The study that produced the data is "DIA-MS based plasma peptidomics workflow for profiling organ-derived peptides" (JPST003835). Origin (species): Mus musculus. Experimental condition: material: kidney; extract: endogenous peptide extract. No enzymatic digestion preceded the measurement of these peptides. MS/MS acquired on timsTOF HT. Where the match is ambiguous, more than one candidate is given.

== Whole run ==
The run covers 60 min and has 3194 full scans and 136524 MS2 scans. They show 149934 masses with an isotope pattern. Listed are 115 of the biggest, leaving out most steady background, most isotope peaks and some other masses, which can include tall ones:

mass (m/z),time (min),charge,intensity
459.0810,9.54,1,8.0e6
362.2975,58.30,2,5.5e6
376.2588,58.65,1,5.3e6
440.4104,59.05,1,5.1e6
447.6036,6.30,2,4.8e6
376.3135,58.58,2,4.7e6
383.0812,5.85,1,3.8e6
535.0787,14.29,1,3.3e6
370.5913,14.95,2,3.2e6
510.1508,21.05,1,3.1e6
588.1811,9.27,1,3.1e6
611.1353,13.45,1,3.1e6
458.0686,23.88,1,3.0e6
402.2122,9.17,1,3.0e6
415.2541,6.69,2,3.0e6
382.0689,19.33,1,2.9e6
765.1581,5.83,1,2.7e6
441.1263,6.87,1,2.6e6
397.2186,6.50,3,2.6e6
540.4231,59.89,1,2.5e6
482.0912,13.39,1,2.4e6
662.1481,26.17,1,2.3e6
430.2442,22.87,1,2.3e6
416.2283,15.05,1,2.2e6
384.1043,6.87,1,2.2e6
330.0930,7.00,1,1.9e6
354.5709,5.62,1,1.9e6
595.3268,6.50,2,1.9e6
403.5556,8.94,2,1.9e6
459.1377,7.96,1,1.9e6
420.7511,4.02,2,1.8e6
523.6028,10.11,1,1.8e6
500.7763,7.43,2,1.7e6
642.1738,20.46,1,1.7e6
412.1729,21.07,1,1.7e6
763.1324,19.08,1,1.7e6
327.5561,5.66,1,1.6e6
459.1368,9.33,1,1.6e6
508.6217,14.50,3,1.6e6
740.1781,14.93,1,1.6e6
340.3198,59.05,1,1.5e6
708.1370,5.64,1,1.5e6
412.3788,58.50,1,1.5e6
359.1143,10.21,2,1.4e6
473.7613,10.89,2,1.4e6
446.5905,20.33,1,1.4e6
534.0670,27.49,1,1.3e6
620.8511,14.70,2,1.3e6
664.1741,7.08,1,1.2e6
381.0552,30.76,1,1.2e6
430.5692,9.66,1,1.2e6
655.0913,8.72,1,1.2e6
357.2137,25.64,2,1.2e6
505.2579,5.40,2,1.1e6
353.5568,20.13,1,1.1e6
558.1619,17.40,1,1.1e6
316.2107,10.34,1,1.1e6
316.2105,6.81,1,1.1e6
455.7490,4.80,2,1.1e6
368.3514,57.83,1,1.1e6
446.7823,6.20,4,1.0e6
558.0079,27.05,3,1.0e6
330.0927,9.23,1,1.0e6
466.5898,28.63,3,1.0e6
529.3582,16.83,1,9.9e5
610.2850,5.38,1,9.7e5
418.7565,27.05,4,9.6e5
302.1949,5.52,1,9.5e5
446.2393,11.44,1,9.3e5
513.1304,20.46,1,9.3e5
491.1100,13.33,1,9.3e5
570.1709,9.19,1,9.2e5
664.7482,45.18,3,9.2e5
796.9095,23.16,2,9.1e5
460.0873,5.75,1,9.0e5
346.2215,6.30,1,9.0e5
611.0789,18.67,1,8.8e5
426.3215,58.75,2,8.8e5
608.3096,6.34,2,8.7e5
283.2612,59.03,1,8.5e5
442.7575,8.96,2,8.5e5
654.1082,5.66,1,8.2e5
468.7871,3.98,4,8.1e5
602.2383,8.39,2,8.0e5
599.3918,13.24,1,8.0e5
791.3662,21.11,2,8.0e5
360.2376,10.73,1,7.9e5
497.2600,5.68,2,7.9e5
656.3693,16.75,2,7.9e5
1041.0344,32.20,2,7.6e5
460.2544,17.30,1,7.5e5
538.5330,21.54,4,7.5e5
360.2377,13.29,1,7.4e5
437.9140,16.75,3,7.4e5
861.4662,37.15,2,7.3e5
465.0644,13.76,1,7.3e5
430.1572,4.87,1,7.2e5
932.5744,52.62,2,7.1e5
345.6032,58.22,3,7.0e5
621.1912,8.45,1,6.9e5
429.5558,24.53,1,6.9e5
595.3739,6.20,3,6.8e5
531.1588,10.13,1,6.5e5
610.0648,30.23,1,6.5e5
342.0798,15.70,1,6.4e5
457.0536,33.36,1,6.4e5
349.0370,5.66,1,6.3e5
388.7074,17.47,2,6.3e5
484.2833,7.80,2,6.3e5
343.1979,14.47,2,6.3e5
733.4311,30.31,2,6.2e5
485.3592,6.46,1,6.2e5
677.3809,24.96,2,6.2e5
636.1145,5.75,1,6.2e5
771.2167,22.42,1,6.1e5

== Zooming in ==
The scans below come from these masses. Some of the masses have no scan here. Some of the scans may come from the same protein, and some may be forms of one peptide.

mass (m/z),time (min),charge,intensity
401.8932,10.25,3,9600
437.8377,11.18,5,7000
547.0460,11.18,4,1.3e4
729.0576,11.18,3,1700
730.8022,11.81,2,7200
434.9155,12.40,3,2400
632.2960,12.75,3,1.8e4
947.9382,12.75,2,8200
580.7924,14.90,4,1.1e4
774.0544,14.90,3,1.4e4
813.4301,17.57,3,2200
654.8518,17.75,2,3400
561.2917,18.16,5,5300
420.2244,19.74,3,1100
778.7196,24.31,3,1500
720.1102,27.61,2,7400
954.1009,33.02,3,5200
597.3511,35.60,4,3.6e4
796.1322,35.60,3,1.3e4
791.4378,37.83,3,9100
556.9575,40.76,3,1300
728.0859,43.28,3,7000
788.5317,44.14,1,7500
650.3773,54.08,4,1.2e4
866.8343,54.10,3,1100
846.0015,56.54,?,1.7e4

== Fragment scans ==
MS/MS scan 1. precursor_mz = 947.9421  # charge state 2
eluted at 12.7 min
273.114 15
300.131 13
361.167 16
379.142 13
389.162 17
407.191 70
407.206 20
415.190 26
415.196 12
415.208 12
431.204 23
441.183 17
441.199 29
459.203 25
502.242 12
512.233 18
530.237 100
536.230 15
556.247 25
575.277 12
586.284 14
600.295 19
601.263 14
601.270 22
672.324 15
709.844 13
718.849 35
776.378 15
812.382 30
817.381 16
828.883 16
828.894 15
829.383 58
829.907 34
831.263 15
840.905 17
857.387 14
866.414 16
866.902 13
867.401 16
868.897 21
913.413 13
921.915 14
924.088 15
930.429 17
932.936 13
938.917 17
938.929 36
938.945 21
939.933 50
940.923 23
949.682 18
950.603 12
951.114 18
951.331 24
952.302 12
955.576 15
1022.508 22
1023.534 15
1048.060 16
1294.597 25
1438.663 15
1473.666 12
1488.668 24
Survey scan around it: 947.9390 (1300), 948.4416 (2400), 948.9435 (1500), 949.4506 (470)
Top candidate: ASGGWAAASDSRKGGEPAGY, probable, 90%
Fragment annotation:
ion	m/z
b4	273.11
y4	407.19
a5	431.20
b5-H2O	441.18
b5	459.20
y10-H2O++	502.24
b6-H2O	512.23
b6	530.24
y5	536.23
b7	601.27
y15-H2O++	709.84
y15++	718.85
b18++	828.89
b19++	857.39
y18++	868.90
prec-H2O++	938.93
y13	1294.60
b16	1488.67

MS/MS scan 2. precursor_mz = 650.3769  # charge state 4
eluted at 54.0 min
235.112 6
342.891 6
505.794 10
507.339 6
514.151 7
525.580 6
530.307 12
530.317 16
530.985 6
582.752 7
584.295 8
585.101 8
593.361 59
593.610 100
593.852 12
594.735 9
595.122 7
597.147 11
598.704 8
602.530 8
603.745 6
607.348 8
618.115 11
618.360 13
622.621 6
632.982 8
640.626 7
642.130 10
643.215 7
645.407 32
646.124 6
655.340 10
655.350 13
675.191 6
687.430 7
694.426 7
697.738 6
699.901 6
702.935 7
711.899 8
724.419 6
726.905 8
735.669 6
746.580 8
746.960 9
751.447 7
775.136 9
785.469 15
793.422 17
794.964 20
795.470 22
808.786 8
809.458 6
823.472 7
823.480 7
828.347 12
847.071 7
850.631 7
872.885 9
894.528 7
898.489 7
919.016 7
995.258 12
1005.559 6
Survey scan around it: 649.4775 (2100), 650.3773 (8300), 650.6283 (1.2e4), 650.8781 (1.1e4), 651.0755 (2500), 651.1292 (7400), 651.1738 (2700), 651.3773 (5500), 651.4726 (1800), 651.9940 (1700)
Top candidate: [+42.0106]-ADTGLRRVVPSDLYPLVLRFLR, probable, 90%
Fragment annotation:
ion	m/z
b9++	505.79
y8++	507.34
y13+++	530.31
y20++++	593.36
y20++++ M+1	593.61
y10++	645.41
prec-NH3++++	646.12
b12++	655.35
y5-NH3	687.43
y11++	702.94
b13++	711.90
b14++	793.42
y13++	794.96
y13++ M+1	795.47
b21+++	808.79
b16++	898.49

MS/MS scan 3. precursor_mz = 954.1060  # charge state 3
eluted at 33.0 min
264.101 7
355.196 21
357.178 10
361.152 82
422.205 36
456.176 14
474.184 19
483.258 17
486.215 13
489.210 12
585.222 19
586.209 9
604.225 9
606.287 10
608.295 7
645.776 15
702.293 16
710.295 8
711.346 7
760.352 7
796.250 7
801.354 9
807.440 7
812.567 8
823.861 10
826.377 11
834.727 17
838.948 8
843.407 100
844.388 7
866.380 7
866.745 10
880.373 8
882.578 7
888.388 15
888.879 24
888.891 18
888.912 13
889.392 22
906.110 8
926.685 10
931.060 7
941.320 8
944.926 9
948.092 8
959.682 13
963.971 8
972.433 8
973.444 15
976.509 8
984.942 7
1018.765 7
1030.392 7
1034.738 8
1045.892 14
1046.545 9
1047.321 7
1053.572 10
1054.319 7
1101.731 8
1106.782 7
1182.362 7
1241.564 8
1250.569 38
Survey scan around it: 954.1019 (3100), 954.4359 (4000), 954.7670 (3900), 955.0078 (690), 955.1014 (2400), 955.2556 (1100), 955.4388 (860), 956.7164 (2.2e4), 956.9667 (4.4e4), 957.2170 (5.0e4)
Top candidate: [+42.0106]-SQDTEVDMKDVELNELEPEKQPMN, probable, 90%
Fragment annotation:
ion	m/z
y2	264.10
int PEK	355.20
int ELN	357.18
y3	361.15
y7++	422.21
b4-H2O	456.18
b4	474.18
int PEKQ	483.26
int ELNE	486.22
y4	489.21
b5-H2O	585.22
b11++	645.78
b6	702.29
b12++	710.30
int PEKQPM	711.35
b14++	823.86
y7-NH3	826.38
y7	843.41
b15++	888.39
b15++ M+1	888.89
b15++ M+2	889.39
b16++	944.93
prec-H2O+++	948.09
y8	972.43
b21-H2O++	1241.56
b21++	1250.57

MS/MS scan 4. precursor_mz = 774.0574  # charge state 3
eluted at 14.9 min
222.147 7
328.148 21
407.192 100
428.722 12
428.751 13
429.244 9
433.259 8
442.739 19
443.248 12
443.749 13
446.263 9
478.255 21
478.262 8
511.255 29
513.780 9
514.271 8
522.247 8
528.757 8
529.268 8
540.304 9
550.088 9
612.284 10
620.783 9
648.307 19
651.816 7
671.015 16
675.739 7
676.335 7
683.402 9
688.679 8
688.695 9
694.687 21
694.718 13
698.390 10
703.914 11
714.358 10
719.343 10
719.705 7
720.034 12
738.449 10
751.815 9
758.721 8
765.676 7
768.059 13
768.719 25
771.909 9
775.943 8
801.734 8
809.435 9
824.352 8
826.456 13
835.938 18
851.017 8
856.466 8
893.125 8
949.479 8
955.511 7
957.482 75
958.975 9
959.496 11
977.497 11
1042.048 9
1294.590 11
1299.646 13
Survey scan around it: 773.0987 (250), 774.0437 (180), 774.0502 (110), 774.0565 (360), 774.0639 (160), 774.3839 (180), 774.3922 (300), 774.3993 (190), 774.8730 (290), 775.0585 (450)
Relative to scan 1, this peptide measures about 425.28 Da heavier. Recurring here: that scan's y4 and y13. Moved by the same mass: that scan's b4 to 698.39 (b8 here), b6 to 955.51 (b10 here).
Top candidate: AVVRASGGWAAASDSRKGGEPAGY, probable, 90%
Fragment annotation:
ion	m/z
y4	407.19
b9++	442.74
b10++	478.26
y10++	511.26
b11++	513.78
y12++	612.28
b8	698.39
b17++	835.94
b10	955.51
b20++	957.48
y13	1294.59
b14	1299.65

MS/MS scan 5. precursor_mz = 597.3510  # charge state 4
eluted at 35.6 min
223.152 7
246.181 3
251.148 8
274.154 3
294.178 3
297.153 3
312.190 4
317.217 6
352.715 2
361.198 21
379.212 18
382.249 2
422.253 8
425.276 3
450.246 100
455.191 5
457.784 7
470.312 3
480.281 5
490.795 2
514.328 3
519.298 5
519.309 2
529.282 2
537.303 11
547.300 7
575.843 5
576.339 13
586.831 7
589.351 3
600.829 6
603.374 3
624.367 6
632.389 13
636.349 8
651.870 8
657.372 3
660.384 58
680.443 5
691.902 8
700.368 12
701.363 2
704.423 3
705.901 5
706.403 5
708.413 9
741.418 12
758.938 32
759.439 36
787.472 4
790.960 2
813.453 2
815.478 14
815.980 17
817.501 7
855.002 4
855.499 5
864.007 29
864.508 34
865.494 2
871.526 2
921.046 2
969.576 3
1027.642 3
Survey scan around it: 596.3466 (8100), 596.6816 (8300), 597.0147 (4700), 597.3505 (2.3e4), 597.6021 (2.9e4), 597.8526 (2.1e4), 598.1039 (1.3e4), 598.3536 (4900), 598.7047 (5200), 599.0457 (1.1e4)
Top candidate: HIQAPLPLTLVRPHIYGYAVK, secure, 99%
Fragment annotation:
ion	m/z
a2	223.15
y2	246.18
b2	251.15
b5++	274.15
int PLT	312.19
y3	317.22
b3-H2O	361.20
b3	379.21
a4	422.25
int LPLT	425.28
b4	450.25
int YGYA	455.19
int TLVR	470.31
y4	480.28
b5-H2O	529.28
y5	537.30
b5	547.30
y15+++	576.34
a6	632.39
y11++	651.87
b6	660.38
int PLTLVR	680.44
y6	700.37
y12++	708.41
y13++	758.94
y13++ M+1	759.44
b14++	787.47
y7	813.45
y14++	815.48
y14++ M+1	815.98
y15-H2O++	855.00
y15-NH3++	855.50
y15++	864.01
y15++ M+1	864.51

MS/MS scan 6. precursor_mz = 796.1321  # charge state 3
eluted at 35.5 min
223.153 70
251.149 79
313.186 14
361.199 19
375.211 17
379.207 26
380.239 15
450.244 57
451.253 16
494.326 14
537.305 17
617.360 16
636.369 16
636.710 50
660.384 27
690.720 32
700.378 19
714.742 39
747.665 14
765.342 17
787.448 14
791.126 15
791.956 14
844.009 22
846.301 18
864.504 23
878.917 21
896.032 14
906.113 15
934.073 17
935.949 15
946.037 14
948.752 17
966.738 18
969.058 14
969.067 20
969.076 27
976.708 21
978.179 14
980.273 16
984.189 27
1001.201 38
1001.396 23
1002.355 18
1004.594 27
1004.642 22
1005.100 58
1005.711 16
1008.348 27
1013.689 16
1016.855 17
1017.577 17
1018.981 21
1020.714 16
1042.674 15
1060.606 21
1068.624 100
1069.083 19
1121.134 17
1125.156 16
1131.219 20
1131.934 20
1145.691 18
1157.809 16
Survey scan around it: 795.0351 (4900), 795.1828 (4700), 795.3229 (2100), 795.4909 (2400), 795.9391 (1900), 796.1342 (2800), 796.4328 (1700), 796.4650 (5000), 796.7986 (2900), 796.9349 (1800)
Same neutral mass as scan 5, at another charge and at about the same time. The peaks in common include scan 5's b2, b3, b4, b6, y5 and y6.
Top candidate: HIQAPLPLTLVRPHIYGYAVK, probable, 90%
Fragment annotation:
ion	m/z
a2	223.15
b2	251.15
int IQA	313.19
b3-H2O	361.20
b3	379.21
b4	450.24
y5	537.31
b6	660.38
y6	700.38
b15++	844.01
y17++	969.08
y18++	1004.59
y18++ M+1	1005.10
y19++	1068.62
y20++	1125.16

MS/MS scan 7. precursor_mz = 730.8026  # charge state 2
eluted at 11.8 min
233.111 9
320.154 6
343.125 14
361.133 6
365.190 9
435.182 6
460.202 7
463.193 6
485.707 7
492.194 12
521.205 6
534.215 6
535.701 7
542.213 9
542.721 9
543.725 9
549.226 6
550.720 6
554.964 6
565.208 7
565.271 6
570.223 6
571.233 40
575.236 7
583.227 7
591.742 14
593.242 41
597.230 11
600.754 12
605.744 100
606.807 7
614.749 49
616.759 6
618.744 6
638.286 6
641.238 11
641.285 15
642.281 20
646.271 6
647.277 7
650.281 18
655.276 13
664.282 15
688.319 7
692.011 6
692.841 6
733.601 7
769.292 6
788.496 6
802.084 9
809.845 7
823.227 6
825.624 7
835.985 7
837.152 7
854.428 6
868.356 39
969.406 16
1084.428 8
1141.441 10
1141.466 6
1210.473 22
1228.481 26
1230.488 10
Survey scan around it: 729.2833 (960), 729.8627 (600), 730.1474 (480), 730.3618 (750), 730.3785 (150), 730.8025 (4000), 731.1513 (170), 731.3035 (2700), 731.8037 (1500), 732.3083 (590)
Top candidate: AGEDMHQVTDGSVD, secure, 99%
Fragment annotation:
ion	m/z
y2	233.11
int TDGS	361.13
y5	492.19
b10-NH3++	534.22
b10++	542.72
b11++	571.23
y6-H2O	575.24
y6	593.24
b12-H2O++	605.74
b12++	614.75
b6	641.24
b13-H2O++	655.28
b13++	664.28
b7	769.29
b8	868.36
b9	969.41
b10	1084.43
b11	1141.47
b12-H2O	1210.47
b12	1228.48

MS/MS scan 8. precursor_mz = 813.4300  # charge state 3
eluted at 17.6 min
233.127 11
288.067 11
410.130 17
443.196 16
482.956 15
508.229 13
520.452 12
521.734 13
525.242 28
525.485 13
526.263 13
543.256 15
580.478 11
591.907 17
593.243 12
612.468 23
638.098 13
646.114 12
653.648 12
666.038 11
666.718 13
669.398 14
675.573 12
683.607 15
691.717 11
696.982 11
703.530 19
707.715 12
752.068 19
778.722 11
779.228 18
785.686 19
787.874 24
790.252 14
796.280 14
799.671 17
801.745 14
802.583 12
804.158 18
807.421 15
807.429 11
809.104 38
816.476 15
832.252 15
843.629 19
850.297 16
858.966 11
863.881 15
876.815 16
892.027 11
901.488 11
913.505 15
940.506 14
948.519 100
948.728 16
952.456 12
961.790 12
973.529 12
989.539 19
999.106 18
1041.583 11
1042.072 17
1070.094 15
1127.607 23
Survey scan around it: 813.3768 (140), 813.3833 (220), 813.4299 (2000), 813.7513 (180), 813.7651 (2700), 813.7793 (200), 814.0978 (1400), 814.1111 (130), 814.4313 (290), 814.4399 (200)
Top candidate: GQNGSVPNGQTPLKSRSAREEIL, uncertain, 60% or something unlisted, uncertain, 40%
Fragment annotation:
ion	m/z
b6-H2O	525.24
b6	543.26
prec-H2O+++	807.43
y17++	948.52
y8	973.53
y18-NH3++	989.54
y19++	1041.58
y20++	1070.09

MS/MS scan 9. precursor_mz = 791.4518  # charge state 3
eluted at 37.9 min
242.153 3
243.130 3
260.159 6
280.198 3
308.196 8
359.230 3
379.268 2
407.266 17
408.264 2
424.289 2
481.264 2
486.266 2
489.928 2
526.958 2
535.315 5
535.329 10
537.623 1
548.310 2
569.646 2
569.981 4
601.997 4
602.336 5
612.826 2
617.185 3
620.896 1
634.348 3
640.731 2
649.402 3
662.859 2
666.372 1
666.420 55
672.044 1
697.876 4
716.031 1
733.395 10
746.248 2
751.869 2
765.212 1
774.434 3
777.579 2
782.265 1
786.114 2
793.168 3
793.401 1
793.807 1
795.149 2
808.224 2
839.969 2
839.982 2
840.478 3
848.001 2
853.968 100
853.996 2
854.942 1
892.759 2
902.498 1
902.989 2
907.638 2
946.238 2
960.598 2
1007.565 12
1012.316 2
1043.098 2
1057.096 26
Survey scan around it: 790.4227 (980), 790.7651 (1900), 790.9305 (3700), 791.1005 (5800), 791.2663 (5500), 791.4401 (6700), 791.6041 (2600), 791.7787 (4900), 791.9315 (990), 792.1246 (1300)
Top candidate: ARTALPRGTGNEVAALQPPLVQL, probable, 90%
Fragment annotation:
ion	m/z
y2-NH3	243.13
y2	260.16
int PPL	308.20
y3	359.23
int PPLV	407.27
b11++	548.31
b12++	612.83
y6-NH3	649.40
y6	666.42
b14++	697.88
b15++	733.40
b17++	853.97
b18++	902.50
b20++	1007.57
b21++	1057.10

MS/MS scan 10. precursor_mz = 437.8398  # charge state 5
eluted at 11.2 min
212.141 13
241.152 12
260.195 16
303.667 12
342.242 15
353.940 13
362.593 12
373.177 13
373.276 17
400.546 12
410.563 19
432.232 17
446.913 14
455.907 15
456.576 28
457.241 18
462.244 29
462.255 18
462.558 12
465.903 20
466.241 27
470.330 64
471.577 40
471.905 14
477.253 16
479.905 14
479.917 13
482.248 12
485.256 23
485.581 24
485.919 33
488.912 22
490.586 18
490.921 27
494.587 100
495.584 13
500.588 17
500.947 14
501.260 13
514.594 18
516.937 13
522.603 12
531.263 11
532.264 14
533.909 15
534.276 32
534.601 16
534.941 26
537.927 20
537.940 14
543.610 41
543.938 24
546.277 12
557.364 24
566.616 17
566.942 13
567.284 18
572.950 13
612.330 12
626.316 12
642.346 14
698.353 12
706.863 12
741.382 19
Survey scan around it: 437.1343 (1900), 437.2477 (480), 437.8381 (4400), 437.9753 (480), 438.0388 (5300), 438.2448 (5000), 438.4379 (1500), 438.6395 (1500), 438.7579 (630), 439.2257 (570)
Top candidate: [+42.0106]-MRRGERRVAGGSGSESPLLK, probable, 90%
Fragment annotation:
ion	m/z
y2	260.20
y3	373.28
y4	470.33
b13+++	471.58
b14+++	500.59
y5	557.36
b13-NH3++	698.35
b13++	706.86

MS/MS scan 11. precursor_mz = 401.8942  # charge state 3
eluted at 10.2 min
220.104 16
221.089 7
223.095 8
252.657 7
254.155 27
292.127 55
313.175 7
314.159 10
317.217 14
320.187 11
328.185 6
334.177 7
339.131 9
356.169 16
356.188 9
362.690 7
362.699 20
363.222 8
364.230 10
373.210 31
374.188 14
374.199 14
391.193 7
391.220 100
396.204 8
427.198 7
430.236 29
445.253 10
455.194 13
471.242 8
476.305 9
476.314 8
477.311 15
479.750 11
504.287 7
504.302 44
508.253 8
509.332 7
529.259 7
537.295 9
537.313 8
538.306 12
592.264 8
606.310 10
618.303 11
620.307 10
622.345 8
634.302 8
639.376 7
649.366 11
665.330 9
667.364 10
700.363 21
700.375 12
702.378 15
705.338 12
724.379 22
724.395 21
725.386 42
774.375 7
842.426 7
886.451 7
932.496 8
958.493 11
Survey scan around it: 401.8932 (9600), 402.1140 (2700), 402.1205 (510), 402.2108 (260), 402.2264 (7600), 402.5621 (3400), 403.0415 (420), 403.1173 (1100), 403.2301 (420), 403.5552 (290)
Relative to scan 6, the neutral mass is about 1182.71 Da lighter. Shared peaks include that scan's y5 and y6. Shifted by that mass, divided by the ion's charge: scan 6's b15++ to 252.66 (b4++ here).
Top candidate: RPHIYGYAVK, secure, 99%
Fragment annotation:
ion	m/z
b4++	252.66
int GYA	292.13
y3	317.22
int IYG	334.18
b6++	362.70
a3	363.22
b3-H2O	373.21
b3-NH3	374.19
b3	391.22
int YGYA	455.19
b8-NH3++	471.24
b8++	479.75
b4	504.30
y5	537.30
a5	639.38
b5-H2O	649.37
b5	667.36
y6	700.36
b6	724.40
b8	958.49

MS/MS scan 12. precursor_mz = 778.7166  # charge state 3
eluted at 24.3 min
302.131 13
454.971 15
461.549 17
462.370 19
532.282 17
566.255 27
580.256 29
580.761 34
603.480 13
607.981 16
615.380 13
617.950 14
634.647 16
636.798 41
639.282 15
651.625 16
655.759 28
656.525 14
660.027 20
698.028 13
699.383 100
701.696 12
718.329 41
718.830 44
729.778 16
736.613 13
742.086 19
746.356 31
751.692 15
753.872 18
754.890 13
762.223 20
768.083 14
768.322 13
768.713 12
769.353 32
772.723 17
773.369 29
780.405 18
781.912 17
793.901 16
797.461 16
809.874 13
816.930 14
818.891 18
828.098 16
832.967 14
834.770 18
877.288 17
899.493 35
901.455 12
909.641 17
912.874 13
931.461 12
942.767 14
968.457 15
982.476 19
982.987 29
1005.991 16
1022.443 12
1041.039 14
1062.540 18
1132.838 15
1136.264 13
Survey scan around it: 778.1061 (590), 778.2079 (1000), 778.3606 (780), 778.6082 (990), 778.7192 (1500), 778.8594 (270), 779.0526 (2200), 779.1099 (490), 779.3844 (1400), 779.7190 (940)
Top candidate: [+42.0106]-SGGKYVDSEGHLYTVPIREQG, probable, 90%
Fragment annotation:
ion	m/z
b11++	580.26
b11++ M+1	580.76
b12++	636.80
y6	699.38
b13++	718.33
b13++ M+1	718.83
prec-H2O+++	772.72
b15-NH3++	809.87
y8	899.49
b10	1022.44

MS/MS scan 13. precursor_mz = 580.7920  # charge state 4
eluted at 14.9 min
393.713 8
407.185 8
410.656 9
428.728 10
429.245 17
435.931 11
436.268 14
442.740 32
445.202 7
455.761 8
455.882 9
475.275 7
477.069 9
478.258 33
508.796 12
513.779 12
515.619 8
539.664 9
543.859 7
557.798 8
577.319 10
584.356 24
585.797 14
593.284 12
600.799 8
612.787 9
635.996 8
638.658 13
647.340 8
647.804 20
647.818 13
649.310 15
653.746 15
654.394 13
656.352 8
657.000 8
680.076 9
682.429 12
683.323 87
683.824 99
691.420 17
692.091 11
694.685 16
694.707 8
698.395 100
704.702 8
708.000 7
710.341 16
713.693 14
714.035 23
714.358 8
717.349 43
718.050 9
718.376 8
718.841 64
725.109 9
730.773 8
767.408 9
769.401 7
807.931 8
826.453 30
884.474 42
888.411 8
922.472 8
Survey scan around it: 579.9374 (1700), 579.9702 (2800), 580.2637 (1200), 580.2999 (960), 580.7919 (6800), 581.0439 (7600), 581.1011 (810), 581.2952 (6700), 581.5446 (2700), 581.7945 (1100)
The same neutral mass as scan 4, in a different charge state and at about the same time. Shared peaks include scan 4's b8, b9++, b10++ and b11++.
Top candidate: AVVRASGGWAAASDSRKGGEPAGY, probable, 90%
Fragment annotation:
ion	m/z
b9++	442.74
y14+++	455.88
b10++	478.26
b11++	513.78
b6	584.36
b20+++	638.66
y13++	647.80
y14++	683.32
y14++ M+1	683.82
b22+++	694.69
b8	698.40
b23+++	713.69
y22+++	717.35
y15++	718.84
b9	884.47

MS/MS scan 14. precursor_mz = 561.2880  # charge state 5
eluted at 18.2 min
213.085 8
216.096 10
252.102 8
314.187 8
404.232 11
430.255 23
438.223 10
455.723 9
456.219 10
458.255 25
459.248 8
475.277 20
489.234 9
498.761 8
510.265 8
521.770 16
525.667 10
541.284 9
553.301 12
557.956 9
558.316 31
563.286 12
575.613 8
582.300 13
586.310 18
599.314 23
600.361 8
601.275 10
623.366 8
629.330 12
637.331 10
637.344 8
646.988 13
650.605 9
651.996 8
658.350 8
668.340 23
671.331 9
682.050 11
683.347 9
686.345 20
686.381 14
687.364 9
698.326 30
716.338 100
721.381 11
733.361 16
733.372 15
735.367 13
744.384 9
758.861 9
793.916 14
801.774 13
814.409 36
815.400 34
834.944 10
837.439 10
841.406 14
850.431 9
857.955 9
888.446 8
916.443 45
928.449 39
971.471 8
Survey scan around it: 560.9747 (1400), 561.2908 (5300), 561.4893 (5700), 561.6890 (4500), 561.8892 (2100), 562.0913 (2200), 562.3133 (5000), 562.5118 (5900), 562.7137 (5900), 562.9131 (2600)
Top candidate: no confident match

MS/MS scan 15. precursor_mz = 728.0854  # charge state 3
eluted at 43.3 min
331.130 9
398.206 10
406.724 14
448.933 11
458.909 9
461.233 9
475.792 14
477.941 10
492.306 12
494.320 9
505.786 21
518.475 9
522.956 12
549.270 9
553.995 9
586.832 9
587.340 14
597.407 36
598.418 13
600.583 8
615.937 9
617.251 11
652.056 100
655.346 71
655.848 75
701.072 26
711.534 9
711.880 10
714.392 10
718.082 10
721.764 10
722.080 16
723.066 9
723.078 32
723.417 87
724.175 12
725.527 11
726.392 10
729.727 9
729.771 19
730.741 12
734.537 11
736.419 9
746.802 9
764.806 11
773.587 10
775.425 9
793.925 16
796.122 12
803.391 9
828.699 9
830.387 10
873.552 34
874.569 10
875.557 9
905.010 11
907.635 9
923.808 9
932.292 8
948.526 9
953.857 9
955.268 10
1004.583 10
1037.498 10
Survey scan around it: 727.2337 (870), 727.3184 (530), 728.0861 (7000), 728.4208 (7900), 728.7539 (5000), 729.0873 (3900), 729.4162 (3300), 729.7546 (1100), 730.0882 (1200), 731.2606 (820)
Relative to scan 2, this peptide measures about 416.24 Da lighter. The peaks in common include that scan's b9++ and b12++. Moved by the same mass, divided by the ion's charge: that scan's y13++ to 586.83 (y10++ here).
Top candidate: [+42.0106]-ADTGLRRVVPSDLYPLVLR, probable, 90%
Fragment annotation:
ion	m/z
b7-NH3++	398.21
b7++	406.72
b9++	505.79
y10++	586.83
y5	597.41
y17+++	652.06
b12++	655.35
b12++ M+1	655.85
b13++	711.88
prec-H2O+++	722.08
y7	873.55
b18++	1004.58

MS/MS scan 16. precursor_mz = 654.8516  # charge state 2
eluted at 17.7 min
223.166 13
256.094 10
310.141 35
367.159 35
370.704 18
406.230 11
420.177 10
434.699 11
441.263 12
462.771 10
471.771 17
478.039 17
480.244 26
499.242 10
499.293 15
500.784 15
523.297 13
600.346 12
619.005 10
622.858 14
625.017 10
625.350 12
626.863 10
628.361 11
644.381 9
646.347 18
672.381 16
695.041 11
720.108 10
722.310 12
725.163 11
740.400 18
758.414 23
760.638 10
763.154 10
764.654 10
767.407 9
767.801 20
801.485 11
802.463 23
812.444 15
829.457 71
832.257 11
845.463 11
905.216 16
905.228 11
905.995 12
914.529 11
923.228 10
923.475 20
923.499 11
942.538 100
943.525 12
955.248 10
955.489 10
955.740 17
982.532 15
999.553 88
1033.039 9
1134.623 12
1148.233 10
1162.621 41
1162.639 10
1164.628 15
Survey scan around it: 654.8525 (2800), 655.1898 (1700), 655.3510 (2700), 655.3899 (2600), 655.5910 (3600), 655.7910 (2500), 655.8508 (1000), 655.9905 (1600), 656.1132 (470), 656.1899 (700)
Top candidate: QRLTTASALGYQ, secure, 99%
Fragment annotation:
ion	m/z
y2	310.14
y3	367.16
b7-H2O++	370.70
b8-H2O++	406.23
b9-H2O++	462.77
b9++	471.77
y4	480.24
b4	499.29
b5	600.35
prec-NH3++	646.35
b7-H2O	740.40
b7	758.41
b8	829.46
b9	942.54
b10-NH3	982.53
b10	999.55
a11	1134.62
b11	1162.62

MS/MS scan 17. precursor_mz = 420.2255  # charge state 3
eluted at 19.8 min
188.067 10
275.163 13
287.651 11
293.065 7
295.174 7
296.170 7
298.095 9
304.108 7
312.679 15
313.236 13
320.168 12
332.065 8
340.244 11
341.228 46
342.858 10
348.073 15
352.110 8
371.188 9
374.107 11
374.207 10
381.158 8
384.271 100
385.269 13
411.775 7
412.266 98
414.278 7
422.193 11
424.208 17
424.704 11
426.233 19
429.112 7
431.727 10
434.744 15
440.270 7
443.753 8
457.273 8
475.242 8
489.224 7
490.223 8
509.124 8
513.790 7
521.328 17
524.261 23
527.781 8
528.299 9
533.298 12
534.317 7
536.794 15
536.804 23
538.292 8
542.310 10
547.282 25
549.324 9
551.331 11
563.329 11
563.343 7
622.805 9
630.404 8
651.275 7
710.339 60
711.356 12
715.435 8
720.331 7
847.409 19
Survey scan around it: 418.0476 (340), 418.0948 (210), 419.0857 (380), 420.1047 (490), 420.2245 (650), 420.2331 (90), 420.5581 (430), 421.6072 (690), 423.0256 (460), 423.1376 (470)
Top candidate: RALAHYRWW, secure, 99%
Fragment annotation:
ion	m/z
b5++	275.16
a3	313.24
b3	341.23
a4	384.27
b4	412.27
y5++	424.21
b7-NH3++	426.23
b7++	434.74
a5	521.33
b8++	527.78
y3	547.28
b5	549.32
y4	710.34
y5	847.41

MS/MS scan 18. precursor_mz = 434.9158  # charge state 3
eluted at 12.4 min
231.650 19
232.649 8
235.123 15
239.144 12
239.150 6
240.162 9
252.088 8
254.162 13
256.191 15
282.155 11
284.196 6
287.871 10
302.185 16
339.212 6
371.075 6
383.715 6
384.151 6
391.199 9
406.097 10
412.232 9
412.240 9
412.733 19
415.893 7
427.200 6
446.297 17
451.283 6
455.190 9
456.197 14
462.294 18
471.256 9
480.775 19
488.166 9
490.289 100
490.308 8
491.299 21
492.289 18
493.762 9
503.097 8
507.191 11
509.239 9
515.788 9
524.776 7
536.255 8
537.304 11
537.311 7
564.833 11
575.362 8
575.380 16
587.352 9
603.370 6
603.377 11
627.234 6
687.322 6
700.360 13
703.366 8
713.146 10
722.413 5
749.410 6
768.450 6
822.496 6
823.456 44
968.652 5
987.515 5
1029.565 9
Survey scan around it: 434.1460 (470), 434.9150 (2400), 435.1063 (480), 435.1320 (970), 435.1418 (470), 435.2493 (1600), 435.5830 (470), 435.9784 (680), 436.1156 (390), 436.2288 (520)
Compared with scan 11, this peptide measures about 99.06 Da heavier. The peaks in common include scan 11's y5 and y6. Shifted by that mass, divided by the ion's charge: that scan's b3 to 490.29 (b4 here), b4 to 603.37 (b5 here), b4++ to 302.19 (b5++ here), b6 to 823.46 (b7 here), b6++ to 412.23 (b7++ here).
Top candidate: VRPHIYGYAVK, secure, 99%
Fragment annotation:
ion	m/z
b2-NH3	239.15
b5++	302.19
b6++	383.72
int YGY	384.15
int GYAV	391.20
b7++	412.23
int YGYA	455.19
a4	462.29
b4	490.29
b8++	493.76
y5	537.30
b5	603.37
y6	700.36
b6-NH3	749.41
b7	823.46

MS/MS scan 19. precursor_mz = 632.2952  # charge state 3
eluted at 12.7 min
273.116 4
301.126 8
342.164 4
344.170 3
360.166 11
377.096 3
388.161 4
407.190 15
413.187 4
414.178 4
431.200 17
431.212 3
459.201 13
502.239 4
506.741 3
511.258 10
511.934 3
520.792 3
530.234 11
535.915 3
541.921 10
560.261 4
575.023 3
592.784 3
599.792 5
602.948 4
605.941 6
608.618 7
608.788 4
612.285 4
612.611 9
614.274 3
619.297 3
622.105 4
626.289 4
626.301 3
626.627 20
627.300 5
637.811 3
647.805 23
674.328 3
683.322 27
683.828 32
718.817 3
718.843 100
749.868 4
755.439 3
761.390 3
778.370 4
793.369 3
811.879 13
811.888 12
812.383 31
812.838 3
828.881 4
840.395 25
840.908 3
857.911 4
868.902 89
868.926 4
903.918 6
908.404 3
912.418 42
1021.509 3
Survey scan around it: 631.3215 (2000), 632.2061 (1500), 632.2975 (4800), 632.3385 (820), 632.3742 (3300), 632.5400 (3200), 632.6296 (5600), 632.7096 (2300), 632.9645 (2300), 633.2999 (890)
The same neutral mass as scan 1, in a different charge state and at about the same time. The peaks in common include that scan's b4, b5, b6, b18++, y4, y15++ and y18++.
Top candidate: ASGGWAAASDSRKGGEPAGY, secure, 99%
Fragment annotation:
ion	m/z
b4	273.12
int SGGW	388.16
y4	407.19
a5	431.20
b5	459.20
a6	502.24
y10++	511.26
b6	530.23
y11-NH3++	560.26
y19+++	608.62
y12++	612.29
prec-H2O+++	626.29
prec-NH3+++	626.63
y13++	647.81
y14++	683.32
y14++ M+1	683.83
y15++	718.84
y8	778.37
b17++	793.37
y16++	811.88
b18++	828.88
y17++	840.40
y18++	868.90
y19++	912.42
y10	1021.51

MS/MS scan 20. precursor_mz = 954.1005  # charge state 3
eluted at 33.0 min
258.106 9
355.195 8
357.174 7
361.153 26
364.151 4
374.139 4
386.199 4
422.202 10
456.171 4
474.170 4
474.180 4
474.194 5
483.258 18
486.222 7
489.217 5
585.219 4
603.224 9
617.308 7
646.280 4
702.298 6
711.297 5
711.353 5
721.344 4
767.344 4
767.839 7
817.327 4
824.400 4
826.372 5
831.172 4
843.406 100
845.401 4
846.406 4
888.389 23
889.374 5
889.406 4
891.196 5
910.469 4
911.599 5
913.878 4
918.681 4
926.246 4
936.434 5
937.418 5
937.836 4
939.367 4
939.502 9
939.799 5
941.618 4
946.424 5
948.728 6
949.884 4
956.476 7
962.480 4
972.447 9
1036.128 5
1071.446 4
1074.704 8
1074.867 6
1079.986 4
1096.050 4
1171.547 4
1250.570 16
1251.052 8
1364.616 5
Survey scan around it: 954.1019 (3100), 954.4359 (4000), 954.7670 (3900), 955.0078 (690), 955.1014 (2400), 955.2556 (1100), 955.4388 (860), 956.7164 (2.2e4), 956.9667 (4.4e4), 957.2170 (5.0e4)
Same precursor as scan 3 and at about the same time. Recurring here: that scan's b6, b15++, b21++, y3, y4, y7, y7++ and y8.
Top candidate: [+42.0106]-SQDTEVDMKDVELNELEPEKQPMN, secure, 99%
Fragment annotation:
ion	m/z
b2	258.11
int PEK	355.20
int ELN	357.17
y3	361.15
y7++	422.20
b4-H2O	456.17
b4	474.18
int PEKQ	483.26
int ELNE	486.22
y4	489.22
b5-H2O	585.22
b5	603.22
y5	617.31
b6	702.30
int PEKQPM	711.35
y12++	721.34
b7	817.33
y7-NH3	826.37
y7	843.41
b15++	888.39
y8	972.45
y18++	1079.99
b21++	1250.57
b23++	1364.62

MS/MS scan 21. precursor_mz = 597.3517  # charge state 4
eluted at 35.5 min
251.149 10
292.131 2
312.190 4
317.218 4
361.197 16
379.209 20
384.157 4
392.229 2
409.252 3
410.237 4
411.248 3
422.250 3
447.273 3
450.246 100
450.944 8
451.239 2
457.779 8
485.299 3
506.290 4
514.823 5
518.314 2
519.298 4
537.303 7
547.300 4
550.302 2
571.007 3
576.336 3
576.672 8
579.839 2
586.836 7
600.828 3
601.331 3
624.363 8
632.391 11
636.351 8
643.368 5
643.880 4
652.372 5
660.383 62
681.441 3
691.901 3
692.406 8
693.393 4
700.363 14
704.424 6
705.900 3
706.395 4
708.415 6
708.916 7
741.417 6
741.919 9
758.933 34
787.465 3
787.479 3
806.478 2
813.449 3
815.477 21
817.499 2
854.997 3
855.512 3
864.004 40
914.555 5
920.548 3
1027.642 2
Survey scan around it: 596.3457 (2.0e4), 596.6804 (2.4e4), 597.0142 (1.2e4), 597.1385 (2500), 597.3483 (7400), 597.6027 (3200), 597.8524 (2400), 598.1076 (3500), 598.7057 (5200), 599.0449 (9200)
The same precursor as scan 5 and at about the same time. The peaks in common include scan 5's y5, y6, y7, y12++, y13++, y14++, y15++ and y15+++.
Top candidate: HIQAPLPLTLVRPHIYGYAVK, secure, 99%
Fragment annotation:
ion	m/z
b2	251.15
int GYA	292.13
int PLT	312.19
y3	317.22
b3-H2O	361.20
b3	379.21
int YGY	384.16
int IQAP	410.24
a4	422.25
b12+++	447.27
b4	450.25
y13+++	506.29
y5	537.30
b5	547.30
y15+++	576.34
a6	632.39
b6	660.38
y6	700.36
y12++	708.42
y12++ M+1	708.92
y13++	758.93
b14++	787.47
y14-H2O++	806.48
y7	813.45
y14++	815.48
y15-H2O++	855.00
y15++	864.00
y16++	920.55

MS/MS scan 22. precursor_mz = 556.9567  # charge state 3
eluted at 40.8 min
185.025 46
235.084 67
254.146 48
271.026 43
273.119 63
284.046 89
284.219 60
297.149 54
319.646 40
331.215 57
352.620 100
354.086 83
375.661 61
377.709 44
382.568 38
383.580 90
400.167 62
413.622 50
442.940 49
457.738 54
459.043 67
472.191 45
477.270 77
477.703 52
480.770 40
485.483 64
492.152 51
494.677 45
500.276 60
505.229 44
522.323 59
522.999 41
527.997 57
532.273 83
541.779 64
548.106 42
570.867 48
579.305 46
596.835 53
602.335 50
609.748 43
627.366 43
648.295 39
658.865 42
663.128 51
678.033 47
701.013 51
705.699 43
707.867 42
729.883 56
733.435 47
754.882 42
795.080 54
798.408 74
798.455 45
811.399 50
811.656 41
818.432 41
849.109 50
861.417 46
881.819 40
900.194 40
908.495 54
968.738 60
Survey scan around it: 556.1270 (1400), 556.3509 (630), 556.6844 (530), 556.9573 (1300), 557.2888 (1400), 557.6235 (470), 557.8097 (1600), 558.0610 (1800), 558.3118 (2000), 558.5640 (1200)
Top candidate: SGQVAQYHFPKLFF, uncertain, 45% or something unlisted, uncertain, 55%
Fragment annotation:
ion	m/z
b3	273.12
y6	798.46

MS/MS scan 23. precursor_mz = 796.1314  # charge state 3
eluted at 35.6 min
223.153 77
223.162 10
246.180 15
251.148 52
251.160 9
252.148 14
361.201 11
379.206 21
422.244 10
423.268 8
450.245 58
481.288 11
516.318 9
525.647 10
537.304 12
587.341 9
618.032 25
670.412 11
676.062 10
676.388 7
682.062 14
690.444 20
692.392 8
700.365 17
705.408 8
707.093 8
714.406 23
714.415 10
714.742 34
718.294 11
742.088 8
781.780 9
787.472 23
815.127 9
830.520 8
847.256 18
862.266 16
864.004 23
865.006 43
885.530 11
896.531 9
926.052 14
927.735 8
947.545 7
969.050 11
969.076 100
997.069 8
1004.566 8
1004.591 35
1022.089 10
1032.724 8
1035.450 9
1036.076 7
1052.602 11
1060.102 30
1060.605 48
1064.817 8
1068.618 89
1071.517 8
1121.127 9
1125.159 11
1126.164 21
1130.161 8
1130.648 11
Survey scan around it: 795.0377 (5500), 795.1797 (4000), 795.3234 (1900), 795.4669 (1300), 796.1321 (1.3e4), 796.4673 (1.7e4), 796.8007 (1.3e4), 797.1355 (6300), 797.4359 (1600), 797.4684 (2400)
Same precursor as scan 6 and at about the same time. The peaks in common include scan 6's b3, b4, y5, y6, y17++, y18++, y19++ and y20++.
Top candidate: HIQAPLPLTLVRPHIYGYAVK, secure, 99%
Fragment annotation:
ion	m/z
a2	223.15
y2	246.18
b2	251.15
b3-H2O	361.20
b3	379.21
b4	450.25
y5	537.30
b12++	670.41
y6	700.37
b14++	787.47
y15++	864.00
y17++	969.08
y18++	1004.59
y19-NH3++	1060.10
y19-NH3++ M+1	1060.61
y19++	1068.62
y20++	1125.16

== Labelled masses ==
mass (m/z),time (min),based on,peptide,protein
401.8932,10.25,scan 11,RPHIYGYAVK,Tmt1a2
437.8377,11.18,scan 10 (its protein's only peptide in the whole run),[+42.0106]-MRRGERRVAGGSGSESPLLK,Ptdss2 (rests on one peptide)
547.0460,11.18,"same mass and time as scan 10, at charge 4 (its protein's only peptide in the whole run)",[+42.0106]-MRRGERRVAGGSGSESPLLK,Ptdss2 (rests on one peptide)
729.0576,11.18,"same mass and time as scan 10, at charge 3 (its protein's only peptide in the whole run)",[+42.0106]-MRRGERRVAGGSGSESPLLK,Ptdss2 (rests on one peptide)
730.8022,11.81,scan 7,AGEDMHQVTDGSVD,Tmt1a2
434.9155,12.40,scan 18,VRPHIYGYAVK,Tmt1a2
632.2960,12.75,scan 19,ASGGWAAASDSRKGGEPAGY,Ggt1
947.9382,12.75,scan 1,ASGGWAAASDSRKGGEPAGY,Ggt1
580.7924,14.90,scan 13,AVVRASGGWAAASDSRKGGEPAGY,Ggt1
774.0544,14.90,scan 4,AVVRASGGWAAASDSRKGGEPAGY,Ggt1
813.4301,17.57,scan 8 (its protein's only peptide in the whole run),GQNGSVPNGQTPLKSRSAREEIL (uncertain),"Kiaa0319l, if the peptide is right (rests on one peptide)"
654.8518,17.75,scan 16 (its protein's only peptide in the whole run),QRLTTASALGYQ,Znf503 (rests on one peptide)
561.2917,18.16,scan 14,unassigned,-
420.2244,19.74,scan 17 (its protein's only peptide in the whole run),RALAHYRWW,Mrps7 (rests on one peptide)
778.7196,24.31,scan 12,[+42.0106]-SGGKYVDSEGHLYTVPIREQG,Cav1
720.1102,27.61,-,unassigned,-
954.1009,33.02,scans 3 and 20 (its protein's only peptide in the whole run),[+42.0106]-SQDTEVDMKDVELNELEPEKQPMN,Slc3a2 (rests on one peptide)
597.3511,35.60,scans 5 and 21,HIQAPLPLTLVRPHIYGYAVK,Tmt1a2
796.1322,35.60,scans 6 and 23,HIQAPLPLTLVRPHIYGYAVK,Tmt1a2
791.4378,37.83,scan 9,ARTALPRGTGNEVAALQPPLVQL,Col18a1
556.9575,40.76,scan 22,SGQVAQYHFPKLFF (only a guess),"Col18a1, if the peptide is right"
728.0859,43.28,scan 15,[+42.0106]-ADTGLRRVVPSDLYPLVLR,Nolc1
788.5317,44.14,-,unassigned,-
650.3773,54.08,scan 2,[+42.0106]-ADTGLRRVVPSDLYPLVLRFLR,Nolc1
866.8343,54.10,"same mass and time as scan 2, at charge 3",[+42.0106]-ADTGLRRVVPSDLYPLVLRFLR,Nolc1
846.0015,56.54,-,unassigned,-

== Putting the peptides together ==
- Scans 1, 4, 13 and 19: 2 peptides of Glutathione hydrolase 1 proenzyme (Ggt1, Q60928). These scans cover residues 545-568 of its 568 residues.
- Scans 2 and 15: 2 peptides of Nucleolar and coiled-body phosphoprotein 1 (Nolc1, E9Q5C9). These scans cover residues 2-23 of its 702 residues.
- Scans 5, 6, 7, 11, 18, 21 and 23: 4 peptides of Thiol methyltransferase 1A2 (Tmt1a2, Q76I24). These scans cover residues 126-139 and 224-244 of its 244 residues.